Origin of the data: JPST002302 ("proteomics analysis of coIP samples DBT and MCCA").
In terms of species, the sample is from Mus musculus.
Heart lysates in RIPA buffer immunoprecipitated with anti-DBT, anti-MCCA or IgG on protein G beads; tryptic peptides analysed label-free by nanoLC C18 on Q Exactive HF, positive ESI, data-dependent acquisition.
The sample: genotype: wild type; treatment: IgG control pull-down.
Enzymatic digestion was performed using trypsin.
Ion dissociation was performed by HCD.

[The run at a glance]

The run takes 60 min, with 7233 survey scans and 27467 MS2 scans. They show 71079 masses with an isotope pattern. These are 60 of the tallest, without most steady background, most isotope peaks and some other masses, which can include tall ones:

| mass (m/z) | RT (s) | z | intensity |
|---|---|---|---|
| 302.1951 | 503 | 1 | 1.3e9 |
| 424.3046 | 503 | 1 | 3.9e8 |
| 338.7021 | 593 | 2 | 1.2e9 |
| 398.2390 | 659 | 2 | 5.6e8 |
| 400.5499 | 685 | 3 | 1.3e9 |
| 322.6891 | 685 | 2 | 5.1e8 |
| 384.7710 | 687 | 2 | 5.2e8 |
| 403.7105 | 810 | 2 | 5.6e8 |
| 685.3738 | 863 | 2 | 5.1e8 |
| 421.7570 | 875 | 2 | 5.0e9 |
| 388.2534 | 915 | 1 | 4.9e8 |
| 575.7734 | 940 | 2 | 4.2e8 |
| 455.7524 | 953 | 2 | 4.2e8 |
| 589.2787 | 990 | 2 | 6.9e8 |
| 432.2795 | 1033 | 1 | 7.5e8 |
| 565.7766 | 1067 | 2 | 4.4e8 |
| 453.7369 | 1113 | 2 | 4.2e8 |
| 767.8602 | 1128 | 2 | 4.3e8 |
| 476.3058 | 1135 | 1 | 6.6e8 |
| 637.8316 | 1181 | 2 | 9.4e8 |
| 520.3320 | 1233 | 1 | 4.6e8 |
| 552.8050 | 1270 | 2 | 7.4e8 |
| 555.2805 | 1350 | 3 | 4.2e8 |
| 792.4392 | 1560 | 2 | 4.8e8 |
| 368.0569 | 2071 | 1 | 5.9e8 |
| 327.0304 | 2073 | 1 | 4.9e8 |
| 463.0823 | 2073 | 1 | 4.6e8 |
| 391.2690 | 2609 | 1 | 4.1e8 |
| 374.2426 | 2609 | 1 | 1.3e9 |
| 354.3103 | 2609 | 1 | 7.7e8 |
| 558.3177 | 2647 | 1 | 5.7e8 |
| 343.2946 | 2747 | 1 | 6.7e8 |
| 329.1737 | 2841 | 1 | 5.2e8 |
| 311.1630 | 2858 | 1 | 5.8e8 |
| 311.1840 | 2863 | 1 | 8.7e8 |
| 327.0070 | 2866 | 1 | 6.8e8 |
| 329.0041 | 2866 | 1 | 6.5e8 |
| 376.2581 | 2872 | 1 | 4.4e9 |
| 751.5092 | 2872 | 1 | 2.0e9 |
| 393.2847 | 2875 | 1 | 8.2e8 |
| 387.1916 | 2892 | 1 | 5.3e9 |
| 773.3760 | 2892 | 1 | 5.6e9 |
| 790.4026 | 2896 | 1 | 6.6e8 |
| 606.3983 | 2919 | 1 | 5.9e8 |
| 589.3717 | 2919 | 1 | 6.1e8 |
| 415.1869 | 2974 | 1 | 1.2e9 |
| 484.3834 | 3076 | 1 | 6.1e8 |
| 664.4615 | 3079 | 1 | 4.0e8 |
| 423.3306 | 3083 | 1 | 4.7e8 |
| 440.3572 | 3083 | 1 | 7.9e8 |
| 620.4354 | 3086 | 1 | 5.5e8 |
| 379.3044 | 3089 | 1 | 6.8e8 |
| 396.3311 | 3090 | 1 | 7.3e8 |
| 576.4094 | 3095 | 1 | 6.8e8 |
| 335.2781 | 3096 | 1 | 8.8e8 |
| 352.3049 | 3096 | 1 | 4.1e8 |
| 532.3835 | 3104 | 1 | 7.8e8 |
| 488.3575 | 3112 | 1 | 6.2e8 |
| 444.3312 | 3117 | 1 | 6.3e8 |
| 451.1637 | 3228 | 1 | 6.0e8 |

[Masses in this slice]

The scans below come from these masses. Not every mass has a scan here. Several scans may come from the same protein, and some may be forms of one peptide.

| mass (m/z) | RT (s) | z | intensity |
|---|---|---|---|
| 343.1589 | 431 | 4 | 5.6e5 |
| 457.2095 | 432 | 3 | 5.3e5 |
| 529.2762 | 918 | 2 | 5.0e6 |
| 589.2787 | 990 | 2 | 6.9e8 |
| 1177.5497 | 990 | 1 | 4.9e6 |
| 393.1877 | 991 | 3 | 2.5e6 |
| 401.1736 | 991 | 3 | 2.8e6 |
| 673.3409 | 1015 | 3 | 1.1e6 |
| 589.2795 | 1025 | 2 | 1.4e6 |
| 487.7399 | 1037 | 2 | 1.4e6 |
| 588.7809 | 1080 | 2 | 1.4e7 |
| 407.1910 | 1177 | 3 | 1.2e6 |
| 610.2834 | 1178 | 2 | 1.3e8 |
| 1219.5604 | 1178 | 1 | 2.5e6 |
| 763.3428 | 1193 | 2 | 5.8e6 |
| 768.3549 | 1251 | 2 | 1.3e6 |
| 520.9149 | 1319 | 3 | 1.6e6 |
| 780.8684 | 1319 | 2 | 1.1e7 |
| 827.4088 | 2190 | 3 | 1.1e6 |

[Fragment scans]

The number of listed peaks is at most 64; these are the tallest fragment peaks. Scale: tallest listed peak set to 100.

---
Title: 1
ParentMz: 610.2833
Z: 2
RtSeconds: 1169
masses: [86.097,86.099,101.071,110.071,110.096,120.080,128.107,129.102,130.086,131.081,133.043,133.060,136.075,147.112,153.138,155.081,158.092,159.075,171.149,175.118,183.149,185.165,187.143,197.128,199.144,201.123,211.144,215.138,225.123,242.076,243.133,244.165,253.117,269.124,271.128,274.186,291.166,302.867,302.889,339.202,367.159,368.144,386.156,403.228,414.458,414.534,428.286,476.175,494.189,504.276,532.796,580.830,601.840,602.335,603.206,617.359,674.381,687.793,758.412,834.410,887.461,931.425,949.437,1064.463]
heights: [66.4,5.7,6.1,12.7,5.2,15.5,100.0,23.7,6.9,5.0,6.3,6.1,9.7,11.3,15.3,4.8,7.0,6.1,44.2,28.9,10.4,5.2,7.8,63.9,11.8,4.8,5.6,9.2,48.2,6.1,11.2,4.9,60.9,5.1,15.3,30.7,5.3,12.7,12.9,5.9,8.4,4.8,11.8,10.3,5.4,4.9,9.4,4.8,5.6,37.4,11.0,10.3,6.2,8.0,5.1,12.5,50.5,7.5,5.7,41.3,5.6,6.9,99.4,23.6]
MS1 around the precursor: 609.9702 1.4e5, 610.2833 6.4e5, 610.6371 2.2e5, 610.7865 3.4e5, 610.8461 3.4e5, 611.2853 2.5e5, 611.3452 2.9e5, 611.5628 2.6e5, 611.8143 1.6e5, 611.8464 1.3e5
Fragment matches: 86.10: imm(L/I) | 128.11: a1 | 133.04: imm(C(cam)) | 158.09: y1-NH3 | 175.12: y1 | 187.14: internal LT-CO | 197.13: internal LT-H2O | 215.14: internal LT | 243.13: a2 | 253.12: b2-H2O | 271.13: b2 | 274.19: y2 | 368.14: b3-H2O | 386.16: b3 | 403.23: y3 | 504.28: y4 | 603.21: b5 | 617.36: y5 | 674.38: y6 | 834.41: y7 | 931.43: y8-H2O | 949.44: y8 | 1064.46: y9
Best match: [+42.0106]-LDDC[+57.0215]GLTEVR - very likely

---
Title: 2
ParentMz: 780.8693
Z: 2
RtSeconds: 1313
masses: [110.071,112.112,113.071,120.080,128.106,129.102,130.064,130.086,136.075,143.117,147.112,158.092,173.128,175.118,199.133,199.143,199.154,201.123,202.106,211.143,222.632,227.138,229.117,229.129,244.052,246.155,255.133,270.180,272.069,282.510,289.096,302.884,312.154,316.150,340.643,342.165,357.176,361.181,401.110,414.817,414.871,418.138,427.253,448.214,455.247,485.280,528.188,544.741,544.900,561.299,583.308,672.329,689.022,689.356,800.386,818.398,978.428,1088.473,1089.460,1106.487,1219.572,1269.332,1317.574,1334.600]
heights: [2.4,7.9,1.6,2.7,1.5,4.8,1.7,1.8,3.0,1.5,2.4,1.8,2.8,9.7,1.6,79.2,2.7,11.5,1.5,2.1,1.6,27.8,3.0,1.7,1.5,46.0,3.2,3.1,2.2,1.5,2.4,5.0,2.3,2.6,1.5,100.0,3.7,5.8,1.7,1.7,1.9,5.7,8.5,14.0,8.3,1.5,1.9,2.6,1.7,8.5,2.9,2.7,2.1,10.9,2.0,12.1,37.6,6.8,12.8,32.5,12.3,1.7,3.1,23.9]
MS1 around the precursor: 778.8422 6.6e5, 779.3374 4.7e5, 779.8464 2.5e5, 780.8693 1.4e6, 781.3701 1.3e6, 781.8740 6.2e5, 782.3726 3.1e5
Fragment matches: 158.09: y1-NH3 | 173.13: internal LS-CO | 175.12: y1 | 199.14: a2 | 201.12: internal LS | 227.14: b2 | 229.12: internal LD | 229.13: y2-NH3 | 246.16: y2 | 289.10: internal QC[+57.0215] | 316.15: internal LSD | 342.17: b3 | 357.18: internal DIQ | 361.18: y3 | 418.14: internal QC[+57.0215]E | 427.25: a4 | 448.21: y4 | 455.25: b4 | 544.74: y9-H2O^2 | 561.30: y5 | 583.31: b5 | 672.33: y6-NH3 | 689.36: y6 | 800.39: y7-H2O | 818.40: y7 | 978.43: y8 | 1088.47: y9-H2O | 1089.46: y9-NH3 | 1106.49: y9 | 1219.57: y10 | 1317.57: y11-NH3 | 1334.60: y11
Best match: [+26.0157]-SLDIQC[+57.0215]EQLSDAR - very likely

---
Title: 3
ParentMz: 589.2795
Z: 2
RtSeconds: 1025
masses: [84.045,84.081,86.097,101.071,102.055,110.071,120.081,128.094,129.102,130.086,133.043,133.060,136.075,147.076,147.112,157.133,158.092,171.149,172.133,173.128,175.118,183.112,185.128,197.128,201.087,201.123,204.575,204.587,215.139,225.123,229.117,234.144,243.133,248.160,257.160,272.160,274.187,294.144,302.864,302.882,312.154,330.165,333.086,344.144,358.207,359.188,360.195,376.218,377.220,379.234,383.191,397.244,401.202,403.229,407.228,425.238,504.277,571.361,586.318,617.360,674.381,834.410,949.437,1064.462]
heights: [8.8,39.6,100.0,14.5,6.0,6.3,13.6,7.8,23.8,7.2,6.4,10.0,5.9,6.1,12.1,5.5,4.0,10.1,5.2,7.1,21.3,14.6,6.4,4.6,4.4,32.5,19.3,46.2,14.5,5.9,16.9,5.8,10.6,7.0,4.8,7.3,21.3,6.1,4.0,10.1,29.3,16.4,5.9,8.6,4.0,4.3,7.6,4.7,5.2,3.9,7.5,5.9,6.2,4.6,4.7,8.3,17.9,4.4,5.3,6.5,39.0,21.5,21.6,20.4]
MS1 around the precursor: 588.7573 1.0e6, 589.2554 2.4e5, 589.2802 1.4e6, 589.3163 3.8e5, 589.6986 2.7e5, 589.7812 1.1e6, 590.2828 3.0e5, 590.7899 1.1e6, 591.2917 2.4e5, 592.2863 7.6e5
Compared with scan 1, this peptide measures about 42.01 Da lighter. The peaks in common include scan 1's y2, y3, y4, y5, y6, y7, y8 and y9. Shifted by that mass: that scan's b2 to 229.12, b3 to 344.14.
Fragment matches: 84.05: imm(E-H2O) | 86.10: imm(L/I) | 102.06: imm(E) | 133.04: imm(C(cam)) | 158.09: y1-NH3 | 175.12: y1 | 197.13: internal LT-H2O | 201.12: a2 | 215.14: internal LT | 229.12: b2 | 257.16: y2-NH3 | 272.16: internal GLT | 274.19: y2 | 312.15: internal TEV-H2O | 330.17: internal TEV | 333.09: internal DC[+57.0215]G | 344.14: b3 | 401.20: internal GLTE | 403.23: y3 | 504.28: y4 | 617.36: y5 | 674.38: y6 | 834.41: y7 | 949.44: y8 | 1064.46: y9
Best match: LDDC[+57.0215]GLTEVR - near certain

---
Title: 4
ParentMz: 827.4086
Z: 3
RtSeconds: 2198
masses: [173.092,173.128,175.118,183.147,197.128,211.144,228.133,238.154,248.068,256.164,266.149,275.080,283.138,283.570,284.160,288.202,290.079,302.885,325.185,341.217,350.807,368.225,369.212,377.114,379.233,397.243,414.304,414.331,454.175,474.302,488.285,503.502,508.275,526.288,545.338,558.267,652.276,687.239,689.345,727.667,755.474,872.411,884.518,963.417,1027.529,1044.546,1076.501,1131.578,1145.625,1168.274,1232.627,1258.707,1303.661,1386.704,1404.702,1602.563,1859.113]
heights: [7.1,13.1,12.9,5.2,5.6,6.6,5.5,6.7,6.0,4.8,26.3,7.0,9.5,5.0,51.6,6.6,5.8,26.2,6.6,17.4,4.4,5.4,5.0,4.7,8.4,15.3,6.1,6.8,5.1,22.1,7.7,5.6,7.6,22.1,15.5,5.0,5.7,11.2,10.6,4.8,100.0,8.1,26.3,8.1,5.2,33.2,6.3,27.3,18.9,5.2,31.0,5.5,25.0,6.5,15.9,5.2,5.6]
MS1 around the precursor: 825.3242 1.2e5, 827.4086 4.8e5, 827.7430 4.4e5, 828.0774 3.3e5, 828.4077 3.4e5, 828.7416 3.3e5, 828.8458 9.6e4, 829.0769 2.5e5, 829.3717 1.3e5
Fragment matches: 173.09: internal TA | 175.12: y1 | 183.15: internal PL-CO | 211.14: internal PL | 228.13: internal NL | 248.07: internal SC[+57.0215] | 256.16: a2 | 266.15: b2-H2O | 275.08: internal C[+57.0215]N | 284.16: b2 | 288.20: y2 | 290.08: internal C[+57.0215]E | 369.21: internal PLAS | 377.11: internal SC[+57.0215]E | 379.23: b3-H2O | 397.24: b3 | 474.30: y4 | 508.28: b4-H2O | 526.29: b4 | 545.34: y5 | 689.35: b5 | 755.47: y7 | 884.52: y8 | 963.42: b7 | 1027.53: y9-NH3 | 1044.55: y9 | 1076.50: b8 | 1131.58: y10 | 1232.63: y11 | 1303.66: y12 | 1386.70: y13-H2O | 1404.70: y13
Best match: [+42.0106]-LQLEYC[+57.0215]NLTATSC[+57.0215]EPLASVLR - likely

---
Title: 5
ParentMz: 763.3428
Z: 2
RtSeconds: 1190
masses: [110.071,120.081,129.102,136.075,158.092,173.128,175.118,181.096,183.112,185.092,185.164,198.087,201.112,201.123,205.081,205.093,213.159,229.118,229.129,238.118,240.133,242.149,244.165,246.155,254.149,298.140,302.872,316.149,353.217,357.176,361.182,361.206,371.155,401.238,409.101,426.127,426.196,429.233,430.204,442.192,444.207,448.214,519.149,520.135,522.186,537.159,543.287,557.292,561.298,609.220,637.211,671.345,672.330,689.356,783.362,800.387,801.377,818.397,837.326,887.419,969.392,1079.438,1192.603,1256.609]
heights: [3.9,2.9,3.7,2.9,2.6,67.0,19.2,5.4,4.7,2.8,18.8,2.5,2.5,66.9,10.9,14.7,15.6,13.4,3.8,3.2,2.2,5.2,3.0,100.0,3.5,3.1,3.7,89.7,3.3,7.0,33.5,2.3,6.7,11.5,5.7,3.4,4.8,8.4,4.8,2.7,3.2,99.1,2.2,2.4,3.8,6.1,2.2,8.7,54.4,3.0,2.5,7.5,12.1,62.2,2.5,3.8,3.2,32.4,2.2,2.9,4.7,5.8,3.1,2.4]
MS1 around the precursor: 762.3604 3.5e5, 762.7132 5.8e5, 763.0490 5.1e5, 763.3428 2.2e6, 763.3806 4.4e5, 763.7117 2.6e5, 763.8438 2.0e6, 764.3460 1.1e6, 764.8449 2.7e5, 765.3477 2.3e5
Compared with scan 2, this peptide measures about 35.05 Da lighter. Shared peaks include that scan's y1, y2, y3, y4, y5, y6 and y7.
Fragment matches: 158.09: y1-NH3 | 173.13: a2 | 175.12: y1 | 183.11: b2-H2O | 201.12: b2 | 229.12: internal LD | 229.13: y2-NH3 | 242.15: internal IQ | 246.16: y2 | 298.14: b3-H2O | 316.15: b3 | 357.18: internal DIQ | 361.18: y3 | 401.24: a4 | 409.10: internal QC[+47.9847]E | 429.23: b4 | 430.20: y4-H2O | 444.21: internal QLSD | 448.21: y4 | 522.19: internal IQC[+47.9847]E | 537.16: internal QC[+47.9847]EQ | 543.29: y5-H2O | 557.29: b5 | 561.30: y5 | 671.35: y6-H2O | 672.33: y6-NH3 | 689.36: y6 | 800.39: y7-H2O | 801.38: y7-NH3 | 818.40: y7 | 837.33: b7 | 969.39: y8 | 1079.44: y9-H2O
Best match: SLDIQC[+47.9847]EQLSDAR - very likely

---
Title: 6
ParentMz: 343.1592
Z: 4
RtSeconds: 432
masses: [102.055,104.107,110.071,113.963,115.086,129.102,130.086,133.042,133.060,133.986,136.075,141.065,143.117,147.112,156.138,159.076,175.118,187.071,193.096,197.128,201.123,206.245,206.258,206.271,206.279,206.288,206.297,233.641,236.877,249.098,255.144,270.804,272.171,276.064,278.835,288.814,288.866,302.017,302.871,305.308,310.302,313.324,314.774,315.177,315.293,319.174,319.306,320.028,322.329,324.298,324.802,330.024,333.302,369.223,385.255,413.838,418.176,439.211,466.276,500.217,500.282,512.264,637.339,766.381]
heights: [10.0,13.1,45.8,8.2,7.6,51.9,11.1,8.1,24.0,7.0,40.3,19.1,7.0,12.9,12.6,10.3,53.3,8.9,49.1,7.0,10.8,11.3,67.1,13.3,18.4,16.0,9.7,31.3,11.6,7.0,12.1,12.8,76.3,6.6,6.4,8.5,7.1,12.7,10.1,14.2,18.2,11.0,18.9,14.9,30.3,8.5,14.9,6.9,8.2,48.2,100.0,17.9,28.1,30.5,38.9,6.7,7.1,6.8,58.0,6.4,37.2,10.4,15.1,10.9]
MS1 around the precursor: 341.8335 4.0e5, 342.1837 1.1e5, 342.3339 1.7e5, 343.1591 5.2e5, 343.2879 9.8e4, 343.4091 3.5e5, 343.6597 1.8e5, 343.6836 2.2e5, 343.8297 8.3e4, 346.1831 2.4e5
Fragment matches: 102.06: imm(E) | 110.07: imm(H) | 133.04: imm(C(cam)) | 159.08: a2 | 175.12: y1 | 187.07: b2 | 255.14: y2-NH3 | 272.17: y2 | 319.17: y5^2 | 385.26: y3 | 418.18: internal C[+57.0215]KE | 439.21: y7-H2O^2 | 500.28: y4 | 512.26: y8^2 | 637.34: y5 | 766.38: y6
Best match: ADC[+57.0215]KEEHDIPR - near certain

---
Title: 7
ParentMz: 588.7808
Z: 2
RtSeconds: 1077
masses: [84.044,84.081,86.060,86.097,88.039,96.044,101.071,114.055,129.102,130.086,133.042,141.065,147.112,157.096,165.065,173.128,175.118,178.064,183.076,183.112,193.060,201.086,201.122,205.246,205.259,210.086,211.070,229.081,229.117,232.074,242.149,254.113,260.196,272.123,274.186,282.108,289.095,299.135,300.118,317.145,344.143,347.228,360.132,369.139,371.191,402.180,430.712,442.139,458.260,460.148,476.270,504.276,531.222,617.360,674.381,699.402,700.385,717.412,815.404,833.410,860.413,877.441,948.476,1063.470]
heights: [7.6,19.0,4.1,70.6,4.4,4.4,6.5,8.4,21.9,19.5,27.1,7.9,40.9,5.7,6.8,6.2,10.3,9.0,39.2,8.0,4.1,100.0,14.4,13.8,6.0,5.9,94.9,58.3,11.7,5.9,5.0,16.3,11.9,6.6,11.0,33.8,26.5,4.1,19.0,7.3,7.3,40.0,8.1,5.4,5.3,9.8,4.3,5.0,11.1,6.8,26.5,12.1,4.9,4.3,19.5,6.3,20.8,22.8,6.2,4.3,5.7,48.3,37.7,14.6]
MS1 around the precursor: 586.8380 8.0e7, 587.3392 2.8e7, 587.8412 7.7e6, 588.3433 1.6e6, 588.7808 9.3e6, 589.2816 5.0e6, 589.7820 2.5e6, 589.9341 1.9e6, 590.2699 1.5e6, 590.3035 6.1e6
Fragment matches: 84.04: imm(E-H2O) | 84.08: imm(K-NH3) | 86.10: imm(L/I) | 88.04: imm(D) | 101.07: imm(Q) | 114.06: a1 | 129.10: y1-H2O | 130.09: y1-NH3 | 133.04: imm(C(cam)) | 147.11: y1 | 173.13: internal SL-CO | 183.11: internal SL-H2O | 201.09: a2 | 201.12: internal SL | 211.07: b2-H2O | 229.08: b2 | 232.07: internal AC[+57.0215] | 242.15: internal QL | 260.20: y2 | 272.12: a3 | 282.11: b3-H2O | 289.10: internal C[+57.0215]Q | 300.12: b3 | 347.23: y3 | 360.13: internal AC[+57.0215]Q | 371.19: internal QLE | 402.18: internal C[+57.0215]QL | 430.71: y7-NH3^2 | 442.14: b4-H2O | 458.26: y4-H2O | 460.15: b4 | 476.27: y4 | 531.22: internal C[+57.0215]QLE | 699.40: y6-H2O | 700.39: y6-NH3 | 717.41: y6 | 860.41: y7-NH3 | 877.44: y7 | 948.48: y8
Best match: [+26.0157]-DSAC[+57.0215]QLESLK - very likely

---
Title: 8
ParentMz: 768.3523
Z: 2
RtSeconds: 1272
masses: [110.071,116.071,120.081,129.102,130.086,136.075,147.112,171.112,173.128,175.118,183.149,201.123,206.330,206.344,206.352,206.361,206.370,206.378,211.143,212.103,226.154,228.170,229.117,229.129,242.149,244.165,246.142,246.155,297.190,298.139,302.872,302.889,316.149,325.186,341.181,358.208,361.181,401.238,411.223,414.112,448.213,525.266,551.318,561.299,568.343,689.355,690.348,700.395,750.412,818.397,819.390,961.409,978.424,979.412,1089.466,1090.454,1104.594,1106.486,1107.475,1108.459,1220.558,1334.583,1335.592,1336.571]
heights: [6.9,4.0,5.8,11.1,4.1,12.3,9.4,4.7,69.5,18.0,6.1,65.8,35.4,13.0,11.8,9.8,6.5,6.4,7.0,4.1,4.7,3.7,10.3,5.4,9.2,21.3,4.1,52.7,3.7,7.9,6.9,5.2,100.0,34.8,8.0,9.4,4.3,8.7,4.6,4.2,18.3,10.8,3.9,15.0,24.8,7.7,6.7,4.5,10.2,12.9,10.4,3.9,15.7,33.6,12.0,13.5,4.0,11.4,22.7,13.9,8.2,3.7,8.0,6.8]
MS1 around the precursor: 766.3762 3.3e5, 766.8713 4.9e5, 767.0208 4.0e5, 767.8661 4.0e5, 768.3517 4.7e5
Relative to scan 5, the neutral mass is about 10.02 Da heavier. The peaks in common include scan 5's b3, y1, y2, y3, y4, y5, y6 and y7.
Fragment matches: 173.13: a2 | 175.12: y1 | 201.12: b2 | 229.12: internal LD | 229.13: y2-NH3 | 242.15: internal QL | 246.16: y2 | 298.14: b3-H2O | 316.15: b3 | 361.18: y3 | 411.22: b4-H2O | 448.21: y4 | 561.30: y5 | 689.36: y6 | 818.40: y7 | 961.41: y8-NH3 | 978.42: y8 | 1089.47: y9-H2O | 1107.48: y9 | 1220.56: y10 | 1335.59: y11
Best match: SLDIQ[+0.9840]C[+57.0215]EQLSDAR - very likely; alternatively SLDIQC[+57.0215]EQ[+0.9840]LSDAR - long shot
The site of the modification is ambiguous.

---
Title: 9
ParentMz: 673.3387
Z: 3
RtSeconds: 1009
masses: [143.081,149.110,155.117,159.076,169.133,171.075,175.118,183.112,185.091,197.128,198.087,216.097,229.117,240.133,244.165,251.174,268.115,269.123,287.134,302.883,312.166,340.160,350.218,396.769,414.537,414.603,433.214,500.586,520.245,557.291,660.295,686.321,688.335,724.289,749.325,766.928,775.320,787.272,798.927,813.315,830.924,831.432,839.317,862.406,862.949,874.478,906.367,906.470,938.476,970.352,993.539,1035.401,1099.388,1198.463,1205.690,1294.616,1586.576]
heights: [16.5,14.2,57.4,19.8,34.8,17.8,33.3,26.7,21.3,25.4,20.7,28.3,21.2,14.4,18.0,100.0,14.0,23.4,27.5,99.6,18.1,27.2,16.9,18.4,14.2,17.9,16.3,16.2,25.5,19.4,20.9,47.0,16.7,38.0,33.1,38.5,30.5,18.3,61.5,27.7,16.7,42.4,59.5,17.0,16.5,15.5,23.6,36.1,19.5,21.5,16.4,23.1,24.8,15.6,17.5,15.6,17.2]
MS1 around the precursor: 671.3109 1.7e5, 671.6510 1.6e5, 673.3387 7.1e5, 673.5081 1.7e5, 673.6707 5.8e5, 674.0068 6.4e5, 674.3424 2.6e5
Fragment matches: 143.08: b2 | 175.12: y1 | 269.12: b4-H2O | 287.13: b4 | 340.16: b5-H2O | 813.32: y7 | 830.92: y15^2 | 874.48: b10-H2O | 938.48: y18^2 | 993.54: b11 | 1205.69: b13 | 1294.62: y12
Best match: AASGAPLRPATVLGTM[+31.9898]EMGR - long shot; alternatively AASGAPLRPATVLGTMEM[+31.9898]GR - long shot
The site of the modification is ambiguous.

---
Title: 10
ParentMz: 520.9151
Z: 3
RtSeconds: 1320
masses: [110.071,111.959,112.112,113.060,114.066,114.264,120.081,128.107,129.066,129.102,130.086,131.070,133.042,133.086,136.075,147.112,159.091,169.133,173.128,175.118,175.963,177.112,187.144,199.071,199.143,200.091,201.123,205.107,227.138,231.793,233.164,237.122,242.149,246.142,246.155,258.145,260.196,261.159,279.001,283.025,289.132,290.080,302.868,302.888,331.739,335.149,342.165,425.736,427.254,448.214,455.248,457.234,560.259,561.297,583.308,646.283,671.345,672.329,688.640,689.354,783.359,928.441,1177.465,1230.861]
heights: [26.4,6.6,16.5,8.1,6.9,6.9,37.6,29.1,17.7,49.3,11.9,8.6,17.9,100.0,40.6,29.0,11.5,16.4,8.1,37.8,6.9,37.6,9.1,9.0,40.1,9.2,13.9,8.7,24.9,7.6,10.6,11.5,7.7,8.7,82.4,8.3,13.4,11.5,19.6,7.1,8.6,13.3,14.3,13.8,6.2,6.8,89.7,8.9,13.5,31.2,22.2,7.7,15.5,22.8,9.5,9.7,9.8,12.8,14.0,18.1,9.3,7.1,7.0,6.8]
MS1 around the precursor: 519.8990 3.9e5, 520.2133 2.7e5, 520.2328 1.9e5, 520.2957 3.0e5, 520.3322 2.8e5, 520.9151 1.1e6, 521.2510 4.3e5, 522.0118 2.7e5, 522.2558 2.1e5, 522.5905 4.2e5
Same neutral mass as scan 2, at another charge and at about the same time. Recurring here: that scan's b3, b4, b5, y1, y2, y4, y5 and y6.
Fragment matches: 133.04: imm(C(cam)) | 175.12: y1 | 199.14: a2 | 227.14: b2 | 246.16: y2 | 342.17: b3 | 427.25: a4 | 448.21: y4 | 455.25: b4 | 561.30: y5 | 583.31: b5 | 671.35: y6-H2O | 672.33: y6-NH3 | 689.35: y6
Best match: [+26.0157]-SLDIQC[+57.0215]EQLSDAR - very likely

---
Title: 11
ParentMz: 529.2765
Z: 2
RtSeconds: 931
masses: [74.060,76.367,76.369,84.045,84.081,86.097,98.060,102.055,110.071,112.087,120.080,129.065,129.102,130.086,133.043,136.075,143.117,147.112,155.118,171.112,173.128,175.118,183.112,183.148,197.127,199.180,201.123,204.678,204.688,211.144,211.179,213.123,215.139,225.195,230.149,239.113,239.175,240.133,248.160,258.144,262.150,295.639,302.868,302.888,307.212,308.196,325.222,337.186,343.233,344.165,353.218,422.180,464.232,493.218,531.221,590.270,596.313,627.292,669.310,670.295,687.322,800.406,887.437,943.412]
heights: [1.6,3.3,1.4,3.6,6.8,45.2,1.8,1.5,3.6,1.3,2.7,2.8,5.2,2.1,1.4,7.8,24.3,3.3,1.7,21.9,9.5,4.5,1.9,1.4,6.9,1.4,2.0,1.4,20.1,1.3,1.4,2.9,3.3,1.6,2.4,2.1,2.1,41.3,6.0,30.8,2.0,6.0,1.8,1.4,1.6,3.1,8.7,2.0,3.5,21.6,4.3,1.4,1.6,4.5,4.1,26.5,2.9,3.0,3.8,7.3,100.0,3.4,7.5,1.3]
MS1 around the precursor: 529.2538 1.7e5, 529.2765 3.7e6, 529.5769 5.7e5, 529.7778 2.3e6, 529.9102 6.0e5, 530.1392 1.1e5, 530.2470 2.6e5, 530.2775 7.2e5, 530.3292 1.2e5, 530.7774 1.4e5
Fragment matches: 86.10: imm(L/I) | 112.09: imm(R-NH3) | 133.04: imm(C(cam)) | 143.12: a2 | 171.11: b2 | 173.13: internal LS-CO | 175.12: y1 | 183.11: internal LS-H2O | 183.15: internal LP-CO | 201.12: internal LS | 211.14: internal LP | 230.15: a3 | 240.13: b3-H2O | 258.14: b3 | 262.15: y2 | 295.64: y5^2 | 308.20: internal LPP | 344.17: y6^2 | 353.22: b4-H2O | 422.18: y3 | 493.22: y4 | 590.27: y5 | 669.31: y6-H2O | 670.30: y6-NH3 | 687.32: y6 | 800.41: y7 | 887.44: y8
Best match: GLSLPPAC[+57.0215]SR - near certain

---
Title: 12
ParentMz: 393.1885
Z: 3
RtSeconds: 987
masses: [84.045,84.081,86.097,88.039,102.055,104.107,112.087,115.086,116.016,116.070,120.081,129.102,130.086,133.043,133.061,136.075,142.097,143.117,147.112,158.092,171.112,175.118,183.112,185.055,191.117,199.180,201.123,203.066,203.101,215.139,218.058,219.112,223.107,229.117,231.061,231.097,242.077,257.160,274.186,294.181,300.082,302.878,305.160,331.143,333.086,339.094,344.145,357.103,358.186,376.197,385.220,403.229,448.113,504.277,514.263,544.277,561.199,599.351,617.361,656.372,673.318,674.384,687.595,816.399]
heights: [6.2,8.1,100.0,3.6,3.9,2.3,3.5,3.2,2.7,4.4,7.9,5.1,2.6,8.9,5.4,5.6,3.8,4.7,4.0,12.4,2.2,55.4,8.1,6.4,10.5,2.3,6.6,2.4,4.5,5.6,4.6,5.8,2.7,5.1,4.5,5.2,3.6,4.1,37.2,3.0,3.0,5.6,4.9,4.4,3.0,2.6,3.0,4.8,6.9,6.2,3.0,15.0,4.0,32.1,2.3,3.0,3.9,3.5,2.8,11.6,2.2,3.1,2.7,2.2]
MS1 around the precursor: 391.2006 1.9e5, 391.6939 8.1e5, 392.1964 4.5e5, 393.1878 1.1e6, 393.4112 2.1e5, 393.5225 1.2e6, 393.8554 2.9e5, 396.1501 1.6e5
Same neutral mass as scan 3, in a different charge state. Shared peaks include that scan's b2, b3, y1, y2, y3, y4, y5 and y6.
Fragment matches: 84.05: imm(E-H2O) | 86.10: imm(L/I) | 88.04: imm(D) | 102.06: imm(E) | 112.09: imm(R-NH3) | 133.04: imm(C(cam)) | 143.12: internal GL-CO | 158.09: y1-NH3 | 171.11: internal GL | 175.12: y1 | 201.12: a2 | 203.07: internal DD-CO | 203.10: internal TE-CO | 215.14: internal LT | 218.06: internal C[+57.0215]G | 229.12: b2 | 231.06: internal DD | 231.10: internal TE | 257.16: y2-NH3 | 274.19: y2 | 331.14: internal C[+57.0215]GL | 333.09: internal DC[+57.0215]G | 344.15: b3 | 385.22: y3-H2O | 403.23: y3 | 448.11: internal DDC[+57.0215]G | 504.28: y4 | 561.20: b5 | 599.35: y5-H2O | 617.36: y5 | 656.37: y6-H2O | 674.38: y6 | 816.40: y7-H2O
Best match: LDDC[+57.0215]GLTEVR - near certain

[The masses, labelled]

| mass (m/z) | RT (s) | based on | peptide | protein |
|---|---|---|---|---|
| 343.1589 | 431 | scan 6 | ADC[+57.0215]KEEHDIPR | Ppa2 |
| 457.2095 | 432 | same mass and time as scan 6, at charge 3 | ADC[+57.0215]KEEHDIPR | Ppa2 |
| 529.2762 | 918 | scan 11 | GLSLPPAC[+57.0215]SR | Ckmt2 |
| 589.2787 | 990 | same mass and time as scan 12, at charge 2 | LDDC[+57.0215]GLTEVR | Rnh1 |
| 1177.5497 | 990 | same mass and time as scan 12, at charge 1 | LDDC[+57.0215]GLTEVR | Rnh1 |
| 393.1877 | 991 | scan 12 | LDDC[+57.0215]GLTEVR | Rnh1 |
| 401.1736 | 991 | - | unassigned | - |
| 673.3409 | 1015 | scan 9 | AASGAPLRPATVLGTM[+31.9898]EMGR (only a guess) | Akr7a2, if the peptide is right |
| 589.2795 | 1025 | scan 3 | LDDC[+57.0215]GLTEVR | Rnh1 |
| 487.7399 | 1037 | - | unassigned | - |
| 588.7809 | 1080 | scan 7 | [+26.0157]-DSAC[+57.0215]QLESLK | Rnh1 |
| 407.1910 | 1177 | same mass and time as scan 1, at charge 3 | [+42.0106]-LDDC[+57.0215]GLTEVR | Rnh1 |
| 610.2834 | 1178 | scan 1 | [+42.0106]-LDDC[+57.0215]GLTEVR | Rnh1 |
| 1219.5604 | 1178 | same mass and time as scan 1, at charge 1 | [+42.0106]-LDDC[+57.0215]GLTEVR | Rnh1 |
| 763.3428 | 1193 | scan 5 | SLDIQC[+47.9847]EQLSDAR | Rnh1 |
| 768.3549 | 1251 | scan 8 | SLDIQ[+0.9840]C[+57.0215]EQLSDAR (site uncertain) | Rnh1 |
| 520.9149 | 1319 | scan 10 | [+26.0157]-SLDIQC[+57.0215]EQLSDAR | Rnh1 |
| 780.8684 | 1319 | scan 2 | [+26.0157]-SLDIQC[+57.0215]EQLSDAR | Rnh1 |
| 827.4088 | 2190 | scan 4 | [+42.0106]-LQLEYC[+57.0215]NLTATSC[+57.0215]EPLASVLR (uncertain) | Rnh1, if the peptide is right |

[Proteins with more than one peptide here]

- Scans 1, 2, 3, 5, 7, 8, 10 and 12: 3 peptides of Ribonuclease inhibitor (Rnh1, Q91VI7). These scans cover residues 2-14, 30-39 and 191-200 of its 456 residues. Scan 4 may belong here too.